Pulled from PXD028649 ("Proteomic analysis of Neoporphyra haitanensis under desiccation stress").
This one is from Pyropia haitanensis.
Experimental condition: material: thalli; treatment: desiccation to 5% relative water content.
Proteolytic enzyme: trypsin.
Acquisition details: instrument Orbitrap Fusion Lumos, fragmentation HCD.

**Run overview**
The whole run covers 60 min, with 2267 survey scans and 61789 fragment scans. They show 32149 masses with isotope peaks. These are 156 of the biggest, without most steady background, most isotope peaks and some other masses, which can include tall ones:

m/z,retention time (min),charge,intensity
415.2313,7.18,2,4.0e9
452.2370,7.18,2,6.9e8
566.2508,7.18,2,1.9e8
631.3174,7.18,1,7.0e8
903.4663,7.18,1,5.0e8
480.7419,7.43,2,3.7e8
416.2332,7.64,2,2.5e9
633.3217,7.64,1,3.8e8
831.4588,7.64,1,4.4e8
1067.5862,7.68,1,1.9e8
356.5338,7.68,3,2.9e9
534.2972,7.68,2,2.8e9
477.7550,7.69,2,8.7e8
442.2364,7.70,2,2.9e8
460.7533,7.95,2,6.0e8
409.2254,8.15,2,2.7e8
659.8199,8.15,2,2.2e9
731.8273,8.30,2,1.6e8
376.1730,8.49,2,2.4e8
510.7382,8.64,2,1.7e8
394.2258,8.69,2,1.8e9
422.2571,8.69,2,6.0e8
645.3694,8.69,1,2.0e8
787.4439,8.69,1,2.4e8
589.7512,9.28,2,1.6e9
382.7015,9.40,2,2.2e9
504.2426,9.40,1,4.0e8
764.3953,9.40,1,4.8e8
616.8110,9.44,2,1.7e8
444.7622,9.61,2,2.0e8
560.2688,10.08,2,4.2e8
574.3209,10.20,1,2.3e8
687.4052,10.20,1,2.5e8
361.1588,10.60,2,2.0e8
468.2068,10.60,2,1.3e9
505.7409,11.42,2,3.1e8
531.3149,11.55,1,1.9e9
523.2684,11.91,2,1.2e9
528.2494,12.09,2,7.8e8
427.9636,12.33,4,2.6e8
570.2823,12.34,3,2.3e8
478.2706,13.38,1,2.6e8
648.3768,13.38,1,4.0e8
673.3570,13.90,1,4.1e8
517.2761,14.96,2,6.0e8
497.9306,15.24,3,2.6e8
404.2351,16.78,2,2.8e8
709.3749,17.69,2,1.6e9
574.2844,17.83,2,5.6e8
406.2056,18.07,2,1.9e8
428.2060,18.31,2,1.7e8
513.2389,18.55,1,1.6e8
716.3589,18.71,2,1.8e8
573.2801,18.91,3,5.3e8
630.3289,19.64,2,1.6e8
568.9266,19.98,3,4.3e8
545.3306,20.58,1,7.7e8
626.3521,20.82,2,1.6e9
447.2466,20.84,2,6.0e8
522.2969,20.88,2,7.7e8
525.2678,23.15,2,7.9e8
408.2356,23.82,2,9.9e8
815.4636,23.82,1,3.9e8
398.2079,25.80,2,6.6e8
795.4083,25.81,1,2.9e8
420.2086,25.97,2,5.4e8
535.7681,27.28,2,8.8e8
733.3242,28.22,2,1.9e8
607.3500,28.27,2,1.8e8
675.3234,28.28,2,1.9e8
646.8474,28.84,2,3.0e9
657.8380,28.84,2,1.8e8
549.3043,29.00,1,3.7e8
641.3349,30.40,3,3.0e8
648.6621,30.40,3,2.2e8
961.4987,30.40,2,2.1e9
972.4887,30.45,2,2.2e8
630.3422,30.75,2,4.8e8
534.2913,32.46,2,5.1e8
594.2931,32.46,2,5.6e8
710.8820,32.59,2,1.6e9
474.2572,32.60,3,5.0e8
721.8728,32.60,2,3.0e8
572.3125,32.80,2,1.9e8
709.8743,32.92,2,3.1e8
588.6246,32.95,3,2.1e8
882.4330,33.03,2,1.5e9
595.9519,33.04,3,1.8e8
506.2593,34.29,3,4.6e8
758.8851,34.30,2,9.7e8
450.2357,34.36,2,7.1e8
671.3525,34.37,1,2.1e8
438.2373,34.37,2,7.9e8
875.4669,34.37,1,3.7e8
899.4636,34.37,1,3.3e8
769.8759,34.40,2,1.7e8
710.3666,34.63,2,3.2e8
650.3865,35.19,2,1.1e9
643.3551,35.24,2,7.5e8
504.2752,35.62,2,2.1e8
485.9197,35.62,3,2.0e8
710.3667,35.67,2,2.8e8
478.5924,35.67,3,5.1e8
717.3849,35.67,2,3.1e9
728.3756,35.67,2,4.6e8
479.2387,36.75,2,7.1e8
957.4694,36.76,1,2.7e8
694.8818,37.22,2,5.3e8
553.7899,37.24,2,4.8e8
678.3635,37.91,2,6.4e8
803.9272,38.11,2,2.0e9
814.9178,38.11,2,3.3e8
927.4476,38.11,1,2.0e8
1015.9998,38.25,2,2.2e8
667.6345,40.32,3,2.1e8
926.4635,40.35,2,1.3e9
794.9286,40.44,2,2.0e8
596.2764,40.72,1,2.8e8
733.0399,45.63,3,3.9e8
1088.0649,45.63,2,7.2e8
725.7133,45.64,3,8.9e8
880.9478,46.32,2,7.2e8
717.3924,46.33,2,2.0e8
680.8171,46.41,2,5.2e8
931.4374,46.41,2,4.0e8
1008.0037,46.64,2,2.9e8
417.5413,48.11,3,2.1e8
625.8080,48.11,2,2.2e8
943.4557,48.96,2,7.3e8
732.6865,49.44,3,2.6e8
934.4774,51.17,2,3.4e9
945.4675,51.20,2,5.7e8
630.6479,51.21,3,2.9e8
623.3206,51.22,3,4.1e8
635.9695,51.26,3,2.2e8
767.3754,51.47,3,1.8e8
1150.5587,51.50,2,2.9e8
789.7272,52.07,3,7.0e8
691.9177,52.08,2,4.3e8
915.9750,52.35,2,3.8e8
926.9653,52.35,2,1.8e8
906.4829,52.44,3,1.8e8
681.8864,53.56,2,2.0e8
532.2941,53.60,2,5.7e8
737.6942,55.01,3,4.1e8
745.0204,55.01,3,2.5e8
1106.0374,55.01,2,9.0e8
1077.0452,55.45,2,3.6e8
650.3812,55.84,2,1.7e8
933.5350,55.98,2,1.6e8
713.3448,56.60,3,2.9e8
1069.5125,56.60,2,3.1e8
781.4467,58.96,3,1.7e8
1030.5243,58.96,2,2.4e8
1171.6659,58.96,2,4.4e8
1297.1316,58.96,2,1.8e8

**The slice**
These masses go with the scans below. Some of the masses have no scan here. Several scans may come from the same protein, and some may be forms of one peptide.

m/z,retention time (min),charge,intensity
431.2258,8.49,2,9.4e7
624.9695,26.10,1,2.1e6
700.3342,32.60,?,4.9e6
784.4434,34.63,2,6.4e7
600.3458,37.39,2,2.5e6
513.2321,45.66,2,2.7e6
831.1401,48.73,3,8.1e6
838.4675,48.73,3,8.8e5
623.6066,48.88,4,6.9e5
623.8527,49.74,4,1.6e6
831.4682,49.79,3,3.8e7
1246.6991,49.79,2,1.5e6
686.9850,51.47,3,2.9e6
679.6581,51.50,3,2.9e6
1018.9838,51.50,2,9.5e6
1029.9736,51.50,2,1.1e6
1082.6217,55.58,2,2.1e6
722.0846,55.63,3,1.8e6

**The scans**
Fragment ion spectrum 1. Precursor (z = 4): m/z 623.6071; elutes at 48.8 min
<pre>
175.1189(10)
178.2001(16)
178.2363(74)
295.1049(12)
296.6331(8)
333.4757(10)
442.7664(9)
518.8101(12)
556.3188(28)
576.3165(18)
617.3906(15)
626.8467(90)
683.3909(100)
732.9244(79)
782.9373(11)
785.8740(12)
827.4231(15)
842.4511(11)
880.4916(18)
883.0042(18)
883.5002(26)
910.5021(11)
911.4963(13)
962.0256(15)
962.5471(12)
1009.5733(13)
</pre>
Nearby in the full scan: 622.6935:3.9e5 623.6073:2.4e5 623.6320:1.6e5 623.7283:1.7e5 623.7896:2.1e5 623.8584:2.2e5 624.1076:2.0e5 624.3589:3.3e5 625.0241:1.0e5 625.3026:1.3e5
Possible peptides:
  VGVSLLSAGGSVVLTDRPVQPLNGR 90%
Source protein: Carbonic anhydrase (A0A075WUA8, Pyropia haitanensis)
Peak identities: 175.1189 = y1; 518.8101 = y9++; 556.3188 = y5; 576.3165 = y10++; 626.8467 = y11++; 683.3909 = y12++; 732.9244 = y13++; 880.4916 = y8; 883.0042 = y17++; 883.5002 = y17++ M+1; 910.5021 = b11-H2O; 962.0256 = y19++; 1009.5733 = b12-H2O

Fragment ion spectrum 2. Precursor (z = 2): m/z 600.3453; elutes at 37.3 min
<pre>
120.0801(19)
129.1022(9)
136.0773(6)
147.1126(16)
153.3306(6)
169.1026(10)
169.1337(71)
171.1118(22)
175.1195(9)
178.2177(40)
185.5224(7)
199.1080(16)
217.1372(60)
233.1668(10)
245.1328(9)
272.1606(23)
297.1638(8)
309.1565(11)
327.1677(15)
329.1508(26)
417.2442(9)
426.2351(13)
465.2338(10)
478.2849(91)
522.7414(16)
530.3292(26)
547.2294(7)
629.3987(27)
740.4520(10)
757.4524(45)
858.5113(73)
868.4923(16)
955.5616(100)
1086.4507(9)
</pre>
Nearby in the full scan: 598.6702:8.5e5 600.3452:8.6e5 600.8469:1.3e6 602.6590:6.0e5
Possible peptides:
  LMPTQVLNGVK 99%
Source protein: Carbonic anhydrase (A0A075WUA8, Pyropia haitanensis)
Peak identities: 129.1022 = y1-H2O; 147.1126 = y1; 171.1118 = internal-PT-CO; 199.1080 = internal-PT; 217.1372 = a2; 245.1328 = b2; 309.1565 = internal-PTQ-H2O; 327.1677 = internal-PTQ; 417.2442 = y4; 426.2351 = internal-PTQV; 478.2849 = y9++; 530.3292 = y5; 629.3987 = y6; 757.4524 = y7; 858.5113 = y8; 955.5616 = y9

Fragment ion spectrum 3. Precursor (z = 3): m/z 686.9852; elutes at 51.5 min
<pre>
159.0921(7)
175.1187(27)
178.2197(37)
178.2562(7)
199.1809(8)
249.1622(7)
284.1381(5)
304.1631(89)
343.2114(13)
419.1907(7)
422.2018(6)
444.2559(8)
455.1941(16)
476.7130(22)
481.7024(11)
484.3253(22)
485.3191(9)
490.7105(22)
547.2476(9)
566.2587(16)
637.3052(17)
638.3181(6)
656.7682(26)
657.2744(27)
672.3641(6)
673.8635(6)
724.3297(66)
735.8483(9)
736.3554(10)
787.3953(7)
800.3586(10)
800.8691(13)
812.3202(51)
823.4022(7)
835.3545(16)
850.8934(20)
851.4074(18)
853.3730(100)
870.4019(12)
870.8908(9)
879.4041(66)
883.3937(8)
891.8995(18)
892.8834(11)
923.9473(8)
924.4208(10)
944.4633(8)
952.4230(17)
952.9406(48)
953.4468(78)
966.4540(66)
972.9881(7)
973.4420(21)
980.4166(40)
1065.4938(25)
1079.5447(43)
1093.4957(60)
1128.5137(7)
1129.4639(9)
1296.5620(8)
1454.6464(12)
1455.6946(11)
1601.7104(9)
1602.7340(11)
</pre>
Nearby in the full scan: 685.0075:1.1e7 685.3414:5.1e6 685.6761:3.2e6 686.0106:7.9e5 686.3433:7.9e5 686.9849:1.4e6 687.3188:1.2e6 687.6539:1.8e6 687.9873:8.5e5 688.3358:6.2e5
Possible peptides:
  GPFGTESNPALIESAFDER with a sodium ion in place of a proton (+21.982 Da); the site is not settled 90%
Source protein: Uncharacterized protein (I4F81_009473, A0ACC3CB18, Pyropia yezoensis)
Peak identities: 175.1187 = y1; 284.1381 = b3-H2O; 304.1631 = y2; 419.1907 = y3; 566.2587 = y4; 724.3297 = y6; 812.3202 = b8; 835.3545 = y7-H2O; 850.8934 = y15++; 853.3730 = y7; 870.4019 = y16-H2O++; 870.8908 = y16-NH3++; 879.4041 = y16++; 952.4230 = a10; 952.9406 = y17++; 953.4468 = y17++ M+1; 966.4540 = y8; 980.4166 = b10; 1079.5447 = y9; 1093.4957 = b11

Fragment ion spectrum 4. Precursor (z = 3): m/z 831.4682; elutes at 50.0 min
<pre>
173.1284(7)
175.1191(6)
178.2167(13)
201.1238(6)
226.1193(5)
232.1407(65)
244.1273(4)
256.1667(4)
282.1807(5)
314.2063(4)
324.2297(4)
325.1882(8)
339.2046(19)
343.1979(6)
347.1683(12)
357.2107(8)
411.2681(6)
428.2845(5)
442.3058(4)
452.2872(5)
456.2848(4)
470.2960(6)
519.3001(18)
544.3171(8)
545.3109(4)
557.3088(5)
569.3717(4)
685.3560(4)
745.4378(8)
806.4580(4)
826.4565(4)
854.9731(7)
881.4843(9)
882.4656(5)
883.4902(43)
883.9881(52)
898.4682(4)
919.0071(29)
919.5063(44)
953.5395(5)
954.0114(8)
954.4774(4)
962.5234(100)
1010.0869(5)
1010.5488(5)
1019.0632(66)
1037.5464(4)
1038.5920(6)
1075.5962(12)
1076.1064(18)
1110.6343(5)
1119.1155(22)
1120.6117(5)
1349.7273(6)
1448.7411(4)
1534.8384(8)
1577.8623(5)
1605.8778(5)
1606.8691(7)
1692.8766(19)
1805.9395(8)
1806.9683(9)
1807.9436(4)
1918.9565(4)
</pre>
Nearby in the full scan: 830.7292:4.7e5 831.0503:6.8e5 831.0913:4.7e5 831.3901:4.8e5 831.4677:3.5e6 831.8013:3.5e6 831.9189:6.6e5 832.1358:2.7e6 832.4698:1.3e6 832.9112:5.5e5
Against scan 1, the neutral mass is about 0.98 Da heavier. Shared peaks include that scan's y1. Moved by the same mass, divided by the ion's charge: scan 1's y5 to 557.3088, y8 to 881.4843, y9++ to 519.3001, y17++ to 883.4902, y19++ to 962.5234.
Possible peptides:
  VGVSLLSAGGSVVLTDRPVQPLN[Deamidated]GR 99%
Source protein: Carbonic anhydrase (A0A075WUA8, Pyropia haitanensis)
Peak identities: 173.1284 = internal-SL-CO; 175.1191 = y1; 201.1238 = internal-SL; 226.1193 = internal-QP; 232.1407 = y2; 244.1273 = internal-GVS; 256.1667 = b3; 314.2063 = internal-SLL; 325.1882 = b4-H2O; 339.2046 = internal-QPL; 343.1979 = b4; 347.1683 = y3; 428.2845 = a5; 456.2848 = b5; 519.3001 = y9++; 557.3088 = y5; 569.3717 = b6; 685.3560 = y6; 806.4580 = b17++; 826.4565 = y15++; 854.9731 = b18++; 881.4843 = y8; 883.4902 = y17++; 883.9881 = y17++ M+1; 919.0071 = y18++; 919.5063 = y18++ M+1; 954.0114 = y19-NH3++; 962.5234 = y19++; 1010.5488 = y20-NH3++; 1019.0632 = y20++; 1075.5962 = y21++; 1076.1064 = y21++ M+1; 1119.1155 = y22++; 1349.7273 = y12-NH3

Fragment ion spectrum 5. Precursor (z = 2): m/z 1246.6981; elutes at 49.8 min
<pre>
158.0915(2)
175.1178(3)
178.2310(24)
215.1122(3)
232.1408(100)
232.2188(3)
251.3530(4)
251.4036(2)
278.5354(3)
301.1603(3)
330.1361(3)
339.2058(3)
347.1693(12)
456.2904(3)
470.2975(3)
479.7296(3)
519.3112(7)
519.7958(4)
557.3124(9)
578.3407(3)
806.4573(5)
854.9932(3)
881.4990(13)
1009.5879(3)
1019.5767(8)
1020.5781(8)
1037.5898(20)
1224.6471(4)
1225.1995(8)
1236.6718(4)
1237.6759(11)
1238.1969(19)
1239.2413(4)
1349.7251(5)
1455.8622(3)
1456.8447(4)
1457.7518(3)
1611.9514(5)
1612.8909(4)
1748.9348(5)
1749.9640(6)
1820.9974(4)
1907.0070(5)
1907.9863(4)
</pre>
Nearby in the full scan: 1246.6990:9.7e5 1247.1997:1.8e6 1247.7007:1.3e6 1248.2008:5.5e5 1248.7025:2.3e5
The same neutral mass as scan 4, in a different charge state and at about the same time. Shared peaks include that scan's b5, b17++, y1, y2, y3, y5 and y8.
Possible peptides:
  VGVSLLSAGGSVVLTDRPVQPLN[Deamidated]GR 90%
Source protein: Carbonic anhydrase (A0A075WUA8, Pyropia haitanensis)
Peak identities: 158.0915 = y1-NH3; 175.1178 = y1; 215.1122 = y2-NH3; 232.1408 = y2; 330.1361 = y3-NH3; 339.2058 = internal-QPL; 347.1693 = y3; 456.2904 = b5; 557.3124 = y5; 806.4573 = b17++; 854.9932 = b18++; 881.4990 = y8; 1009.5879 = b12-H2O; 1020.5781 = y9-NH3; 1037.5898 = y9; 1237.6759 = p-H2O++; 1238.1969 = p-NH3++; 1349.7251 = y12-NH3; 1748.9348 = y17-NH3; 1907.0070 = y19-NH3

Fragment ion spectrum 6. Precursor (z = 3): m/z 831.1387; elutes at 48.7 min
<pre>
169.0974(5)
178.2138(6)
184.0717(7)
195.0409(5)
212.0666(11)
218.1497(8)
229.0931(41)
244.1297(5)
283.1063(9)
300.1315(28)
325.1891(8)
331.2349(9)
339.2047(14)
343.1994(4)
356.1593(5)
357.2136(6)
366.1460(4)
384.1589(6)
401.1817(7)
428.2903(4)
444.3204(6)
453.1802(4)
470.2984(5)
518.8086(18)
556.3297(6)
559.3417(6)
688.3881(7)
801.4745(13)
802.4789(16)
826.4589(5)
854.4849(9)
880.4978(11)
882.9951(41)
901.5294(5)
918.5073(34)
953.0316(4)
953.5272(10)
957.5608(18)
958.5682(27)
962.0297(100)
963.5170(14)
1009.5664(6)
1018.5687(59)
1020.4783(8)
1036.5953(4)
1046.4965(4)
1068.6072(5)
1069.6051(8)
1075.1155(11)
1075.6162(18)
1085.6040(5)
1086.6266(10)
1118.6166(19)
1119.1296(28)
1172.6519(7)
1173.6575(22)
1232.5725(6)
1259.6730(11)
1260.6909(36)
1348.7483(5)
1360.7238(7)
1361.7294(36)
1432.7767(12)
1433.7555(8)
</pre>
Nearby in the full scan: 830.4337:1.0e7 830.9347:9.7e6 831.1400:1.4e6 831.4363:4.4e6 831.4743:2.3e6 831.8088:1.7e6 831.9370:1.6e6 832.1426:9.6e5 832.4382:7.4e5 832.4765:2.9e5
The same neutral mass as scan 1, in a different charge state and at about the same time. The peaks in common include scan 1's y5, y8, y9++, y17++ and y19++.
Possible peptides:
  VGVSLLSAGGSVVLTDRPVQPLNGR 90%
Source protein: Carbonic anhydrase (A0A075WUA8, Pyropia haitanensis)
Peak identities: 244.1297 = internal-GVS; 325.1891 = b4-H2O; 339.2047 = internal-QPL; 343.1994 = b4; 357.2136 = internal-GVSL; 518.8086 = y9++; 556.3297 = y5; 854.4849 = y16++; 880.4978 = y8; 882.9951 = y17++; 918.5073 = y18++; 953.0316 = y19-H2O++; 953.5272 = y19-NH3++; 962.0297 = y19++; 1009.5664 = b12-H2O; 1018.5687 = y20++; 1036.5953 = y9; 1075.1155 = y21++; 1075.6162 = y21++ M+1; 1118.6166 = y22++; 1348.7483 = y12-NH3
Another precursor seems to contribute: NNATSSQGVLEDILAK [z=2] - 218.1497 = y2; 229.0931 = b2; 300.1315 = b3; 331.2349 = y3; 401.1817 = b4; 444.3204 = y4; 688.3881 = y6; 801.4745 = y7; 957.5608 = y9; 1172.6519 = y11

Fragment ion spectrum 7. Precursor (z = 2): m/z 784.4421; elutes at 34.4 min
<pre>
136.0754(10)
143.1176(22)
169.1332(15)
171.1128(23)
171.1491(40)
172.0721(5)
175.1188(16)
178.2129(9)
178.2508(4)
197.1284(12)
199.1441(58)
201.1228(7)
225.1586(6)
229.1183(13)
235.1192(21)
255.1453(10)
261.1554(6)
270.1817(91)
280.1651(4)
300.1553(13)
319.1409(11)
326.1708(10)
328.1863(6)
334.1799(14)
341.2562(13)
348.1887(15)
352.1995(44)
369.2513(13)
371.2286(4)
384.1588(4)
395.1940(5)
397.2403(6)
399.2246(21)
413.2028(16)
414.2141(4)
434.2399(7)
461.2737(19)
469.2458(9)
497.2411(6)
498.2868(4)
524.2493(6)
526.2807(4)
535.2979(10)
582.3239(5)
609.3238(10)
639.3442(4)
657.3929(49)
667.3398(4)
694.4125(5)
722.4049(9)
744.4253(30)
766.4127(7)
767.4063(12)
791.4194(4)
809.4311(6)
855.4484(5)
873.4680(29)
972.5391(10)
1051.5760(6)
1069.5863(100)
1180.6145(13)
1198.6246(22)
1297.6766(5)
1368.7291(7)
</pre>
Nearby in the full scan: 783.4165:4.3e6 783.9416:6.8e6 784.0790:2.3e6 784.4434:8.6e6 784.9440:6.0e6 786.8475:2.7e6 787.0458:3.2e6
Possible peptides:
  VVAVEPVESPVLSGGK isolated at M+1 90%
Source protein: Uncharacterized protein (I4F81_009630, A0ACC3CA54, Pyropia yezoensis)
Peak identities: 143.1176 = internal-VA-CO; 169.1332 = internal-PV-CO; 171.1128 = internal-VA; 171.1491 = a2; 197.1284 = internal-PV; 199.1441 = b2; 201.1228 = internal-LS; 229.1183 = internal-VE; 261.1554 = y3; 270.1817 = b3; 300.1553 = internal-AVE; 326.1708 = internal-VEP; 341.2562 = a4; 348.1887 = y4; 369.2513 = b4; 399.2246 = internal-VAVE; 413.2028 = internal-PVES; 461.2737 = y5; 498.2868 = b5; 535.2979 = y11++; 609.3238 = internal-PVESPV; 657.3929 = y7; 694.4125 = b7; 744.4253 = y8; 855.4484 = y9-H2O; 873.4680 = y9; 972.5391 = y10; 1051.5760 = y11-H2O; 1069.5863 = y11; 1180.6145 = y12-H2O; 1198.6246 = y12; 1368.7291 = y14

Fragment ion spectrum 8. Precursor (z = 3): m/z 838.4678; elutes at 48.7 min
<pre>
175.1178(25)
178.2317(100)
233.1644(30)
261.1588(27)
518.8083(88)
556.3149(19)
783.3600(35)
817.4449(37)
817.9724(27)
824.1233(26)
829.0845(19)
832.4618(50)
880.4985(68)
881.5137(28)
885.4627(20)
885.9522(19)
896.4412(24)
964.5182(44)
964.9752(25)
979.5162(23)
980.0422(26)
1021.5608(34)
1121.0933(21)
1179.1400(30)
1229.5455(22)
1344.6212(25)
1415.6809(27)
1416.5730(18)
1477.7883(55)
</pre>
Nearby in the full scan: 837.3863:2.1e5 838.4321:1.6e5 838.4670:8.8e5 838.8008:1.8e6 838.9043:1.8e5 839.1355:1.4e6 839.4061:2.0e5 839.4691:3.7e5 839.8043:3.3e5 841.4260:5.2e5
Possible peptides: unknown

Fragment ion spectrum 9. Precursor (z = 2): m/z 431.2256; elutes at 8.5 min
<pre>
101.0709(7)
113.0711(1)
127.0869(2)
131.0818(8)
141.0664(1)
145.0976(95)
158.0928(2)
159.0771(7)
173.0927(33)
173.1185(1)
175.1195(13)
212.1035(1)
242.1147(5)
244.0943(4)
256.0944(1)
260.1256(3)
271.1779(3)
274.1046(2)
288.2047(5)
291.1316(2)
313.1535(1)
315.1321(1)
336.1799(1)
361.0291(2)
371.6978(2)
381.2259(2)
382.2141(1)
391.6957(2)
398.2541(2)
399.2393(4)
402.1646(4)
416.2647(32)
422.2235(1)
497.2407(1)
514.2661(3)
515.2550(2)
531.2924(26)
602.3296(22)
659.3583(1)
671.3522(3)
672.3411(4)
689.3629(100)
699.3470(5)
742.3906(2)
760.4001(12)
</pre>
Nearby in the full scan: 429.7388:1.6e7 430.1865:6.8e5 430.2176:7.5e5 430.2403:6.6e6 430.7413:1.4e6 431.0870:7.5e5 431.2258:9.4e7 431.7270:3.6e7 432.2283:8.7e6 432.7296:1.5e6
Possible peptides:
  TASADQLR 99%
Source protein: Carbonic anhydrase (A0A075WUA8, Pyropia haitanensis)
Peak identities: 101.0709 = immonium Q; 131.0818 = internal-AS-CO; 141.0664 = internal-AS-H2O; 145.0976 = a2; 158.0928 = y1-NH3; 159.0771 = internal-AS; 173.0927 = b2; 175.1195 = y1; 242.1147 = b3-H2O; 244.0943 = internal-DQ; 256.0944 = internal-SAD-H2O; 260.1256 = b3; 271.1779 = y2-NH3; 274.1046 = internal-SAD; 288.2047 = y2; 313.1535 = b4-H2O; 315.1321 = internal-ADQ; 336.1799 = y6-H2O++; 371.6978 = y7-H2O++; 398.2541 = y3-H2O; 399.2393 = y3-NH3; 402.1646 = internal-SADQ; 416.2647 = y3; 422.2235 = p-H2O++; 514.2661 = y4-NH3; 531.2924 = y4; 602.3296 = y5; 671.3522 = y6-H2O; 672.3411 = y6-NH3; 689.3629 = y6; 742.3906 = y7-H2O; 760.4001 = y7

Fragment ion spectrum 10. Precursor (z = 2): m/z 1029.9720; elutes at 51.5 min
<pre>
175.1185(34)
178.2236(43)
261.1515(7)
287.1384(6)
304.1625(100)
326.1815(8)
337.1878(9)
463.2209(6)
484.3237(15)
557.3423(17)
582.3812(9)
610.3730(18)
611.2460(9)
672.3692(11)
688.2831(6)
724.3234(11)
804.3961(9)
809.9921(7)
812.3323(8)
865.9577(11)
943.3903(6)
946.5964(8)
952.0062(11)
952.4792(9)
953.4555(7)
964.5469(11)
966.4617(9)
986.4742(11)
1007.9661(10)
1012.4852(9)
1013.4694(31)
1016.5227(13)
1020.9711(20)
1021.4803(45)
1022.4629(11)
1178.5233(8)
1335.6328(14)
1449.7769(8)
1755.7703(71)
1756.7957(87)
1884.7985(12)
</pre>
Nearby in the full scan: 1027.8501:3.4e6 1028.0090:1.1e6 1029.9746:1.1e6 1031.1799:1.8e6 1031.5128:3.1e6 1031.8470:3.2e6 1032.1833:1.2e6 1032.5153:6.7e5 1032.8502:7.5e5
The same neutral mass and time as scan 3, whose b8, y2, y6 and y8 are here too. So it is probably the same peptide, though this scan can't settle it alone.
Possible peptides: no peptide assigned

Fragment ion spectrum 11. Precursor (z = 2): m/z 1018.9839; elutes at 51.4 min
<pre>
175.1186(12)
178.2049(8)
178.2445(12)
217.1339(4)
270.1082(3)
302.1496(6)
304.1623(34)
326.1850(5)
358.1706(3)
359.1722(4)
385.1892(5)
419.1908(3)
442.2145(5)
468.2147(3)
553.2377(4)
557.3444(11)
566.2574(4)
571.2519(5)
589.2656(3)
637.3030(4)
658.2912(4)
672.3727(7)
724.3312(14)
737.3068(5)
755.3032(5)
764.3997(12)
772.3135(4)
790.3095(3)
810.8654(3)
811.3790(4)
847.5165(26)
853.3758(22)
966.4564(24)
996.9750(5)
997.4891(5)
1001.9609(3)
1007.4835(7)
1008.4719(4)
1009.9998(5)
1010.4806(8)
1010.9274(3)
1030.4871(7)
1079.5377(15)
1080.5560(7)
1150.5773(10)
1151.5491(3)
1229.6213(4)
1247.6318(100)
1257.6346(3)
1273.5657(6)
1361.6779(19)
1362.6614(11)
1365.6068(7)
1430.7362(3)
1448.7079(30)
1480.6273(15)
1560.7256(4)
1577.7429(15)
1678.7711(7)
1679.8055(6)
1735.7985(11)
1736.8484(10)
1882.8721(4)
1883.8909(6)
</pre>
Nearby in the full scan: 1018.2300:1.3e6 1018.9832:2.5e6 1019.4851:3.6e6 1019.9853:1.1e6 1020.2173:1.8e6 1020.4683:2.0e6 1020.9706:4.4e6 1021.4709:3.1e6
Compared with scan 3, the neutral mass is about 21.98 Da lighter. Recurring here: that scan's y1, y2, y3, y4, y6, y7, y8 and y9.
Possible peptides:
  GPFGTESNPALIESAFDER 99%
Source protein: Uncharacterized protein (I4F81_009473, A0ACC3CB18, Pyropia yezoensis)
Peak identities: 175.1186 = y1; 302.1496 = b3; 304.1623 = y2; 359.1722 = b4; 419.1908 = y3; 442.2145 = b5-H2O; 566.2574 = y4; 571.2519 = b6-H2O; 589.2656 = b6; 637.3030 = y5; 658.2912 = b7-H2O; 724.3312 = y6; 772.3135 = b8-H2O; 853.3758 = y7; 966.4564 = y8; 1010.4806 = p-NH3++; 1079.5377 = y9; 1150.5773 = y10; 1229.6213 = y11-H2O; 1247.6318 = y11; 1361.6779 = y12; 1448.7079 = y13; 1560.7256 = y14-NH3; 1577.7429 = y14; 1678.7711 = y15; 1735.7985 = y16; 1882.8721 = y17; 1883.8909 = y17 M+1

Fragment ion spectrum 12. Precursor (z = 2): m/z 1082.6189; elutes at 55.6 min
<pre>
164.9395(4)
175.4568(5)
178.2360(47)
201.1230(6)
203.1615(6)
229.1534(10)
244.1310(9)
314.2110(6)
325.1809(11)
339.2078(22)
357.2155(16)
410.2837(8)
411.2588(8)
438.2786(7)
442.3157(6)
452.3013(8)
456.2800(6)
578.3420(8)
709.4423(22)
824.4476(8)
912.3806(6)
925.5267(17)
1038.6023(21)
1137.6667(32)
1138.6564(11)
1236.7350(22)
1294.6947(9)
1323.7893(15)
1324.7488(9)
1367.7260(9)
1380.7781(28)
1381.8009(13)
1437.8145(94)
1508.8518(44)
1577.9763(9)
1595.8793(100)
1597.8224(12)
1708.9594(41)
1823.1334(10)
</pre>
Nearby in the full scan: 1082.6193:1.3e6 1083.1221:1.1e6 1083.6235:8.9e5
Compared with scan 5, this peptide measures about 328.16 Da lighter. Recurring here: that scan's b5. Shifted by that mass: scan 5's y5 to 229.1534 (y2 here), y9 to 709.4423 (y6 here).
Possible peptides:
  VGVSLLSAGGSVVLTDRPVQPL 99%
Source protein: Carbonic anhydrase (A0A075WUA8, Pyropia haitanensis)
Peak identities: 201.1230 = internal-SL; 229.1534 = y2; 244.1310 = internal-GVS; 314.2110 = internal-SLL; 325.1809 = b4-H2O; 357.2155 = y3; 438.2786 = b5-H2O; 456.2800 = b5; 709.4423 = y6; 824.4476 = y7; 925.5267 = y8; 1038.6023 = y9; 1137.6667 = y10; 1236.7350 = y11; 1323.7893 = y12; 1380.7781 = y13; 1437.8145 = y14; 1508.8518 = y15; 1595.8793 = y16; 1708.9594 = b18

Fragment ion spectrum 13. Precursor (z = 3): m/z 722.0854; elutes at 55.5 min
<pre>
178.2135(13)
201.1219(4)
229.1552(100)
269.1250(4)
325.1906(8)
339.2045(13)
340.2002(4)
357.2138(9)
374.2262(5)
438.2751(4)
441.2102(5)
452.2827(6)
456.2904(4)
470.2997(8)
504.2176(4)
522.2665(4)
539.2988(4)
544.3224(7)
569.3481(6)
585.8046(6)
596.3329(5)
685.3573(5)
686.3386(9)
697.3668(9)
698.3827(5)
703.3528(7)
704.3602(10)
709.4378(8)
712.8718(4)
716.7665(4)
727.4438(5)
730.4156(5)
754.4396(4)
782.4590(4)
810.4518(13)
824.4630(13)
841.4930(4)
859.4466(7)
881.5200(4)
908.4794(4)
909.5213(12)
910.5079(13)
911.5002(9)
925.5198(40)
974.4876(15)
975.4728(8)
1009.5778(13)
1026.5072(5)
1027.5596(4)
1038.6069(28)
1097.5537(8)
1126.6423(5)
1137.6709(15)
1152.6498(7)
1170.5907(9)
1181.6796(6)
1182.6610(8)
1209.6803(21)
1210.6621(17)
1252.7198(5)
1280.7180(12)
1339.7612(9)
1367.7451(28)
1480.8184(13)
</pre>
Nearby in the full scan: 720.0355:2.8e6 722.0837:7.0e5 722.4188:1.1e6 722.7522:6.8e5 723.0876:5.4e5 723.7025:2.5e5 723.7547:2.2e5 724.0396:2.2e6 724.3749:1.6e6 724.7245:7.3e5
The same neutral mass as scan 12, in a different charge state and at about the same time. Shared peaks include that scan's b5, y2, y3, y6, y7, y8, y9 and y10.
Possible peptides:
  VGVSLLSAGGSVVLTDRPVQPL 90%
Source protein: Carbonic anhydrase (A0A075WUA8, Pyropia haitanensis)
Peak identities: 229.1552 = y2; 325.1906 = b4-H2O; 339.2045 = y3-H2O; 357.2138 = y3; 438.2751 = b5-H2O; 456.2904 = b5; 569.3481 = y10++; 709.4378 = y6; 727.4438 = b8; 824.4630 = y7; 841.4930 = b10; 908.4794 = y8-NH3; 910.5079 = b11-H2O; 925.5198 = y8; 1009.5778 = b12-H2O; 1027.5596 = b12; 1038.6069 = y9; 1126.6423 = b13; 1137.6709 = y10

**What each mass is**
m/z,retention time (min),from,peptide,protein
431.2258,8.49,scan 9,TASADQLR,Carbonic anhydrase (A0A075WUA8)
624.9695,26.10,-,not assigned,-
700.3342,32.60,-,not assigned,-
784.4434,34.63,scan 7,VVAVEPVESPVLSGGK isolated at M+1,Uncharacterized protein (A0ACC3CA54)
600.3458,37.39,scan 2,LMPTQVLNGVK,Carbonic anhydrase (A0A075WUA8)
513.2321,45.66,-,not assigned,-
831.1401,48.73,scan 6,VGVSLLSAGGSVVLTDRPVQPLNGR,Carbonic anhydrase (A0A075WUA8)
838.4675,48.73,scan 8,not assigned,-
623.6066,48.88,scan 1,VGVSLLSAGGSVVLTDRPVQPLNGR,Carbonic anhydrase (A0A075WUA8)
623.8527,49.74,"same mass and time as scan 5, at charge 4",VGVSLLSAGGSVVLTDRPVQPLN[Deamidated]GR,Carbonic anhydrase (A0A075WUA8)
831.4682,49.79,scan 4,VGVSLLSAGGSVVLTDRPVQPLN[Deamidated]GR,Carbonic anhydrase (A0A075WUA8)
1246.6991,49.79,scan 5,VGVSLLSAGGSVVLTDRPVQPLN[Deamidated]GR,Carbonic anhydrase (A0A075WUA8)
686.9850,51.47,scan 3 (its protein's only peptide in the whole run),"GPFGTESNPALIESAFDER and a sodium ion in place of a proton (+21.982 Da), position not fixed by the fragments",Uncharacterized protein (A0ACC3CB18) (rests on one peptide)
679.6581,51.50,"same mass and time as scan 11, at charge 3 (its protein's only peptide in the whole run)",GPFGTESNPALIESAFDER,Uncharacterized protein (A0ACC3CB18) (rests on one peptide)
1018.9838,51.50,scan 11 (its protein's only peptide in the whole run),GPFGTESNPALIESAFDER,Uncharacterized protein (A0ACC3CB18) (rests on one peptide)
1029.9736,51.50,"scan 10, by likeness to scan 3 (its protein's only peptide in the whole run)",GPFGTESNPALIESAFDER with a sodium ion in place of a proton (+21.982 Da); the site is not settled,Uncharacterized protein (A0ACC3CB18) (rests on one peptide)
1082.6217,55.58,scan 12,VGVSLLSAGGSVVLTDRPVQPL,Carbonic anhydrase (A0A075WUA8)
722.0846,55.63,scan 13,VGVSLLSAGGSVVLTDRPVQPL,Carbonic anhydrase (A0A075WUA8)

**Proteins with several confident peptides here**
- Scans 1, 2, 4, 5, 6, 9, 12 and 13: 4 peptides of Carbonic anhydrase (A0A075WUA8, Pyropia haitanensis). These scans cover residues 97-107, 243-250 and 252-276 of its 287 residues.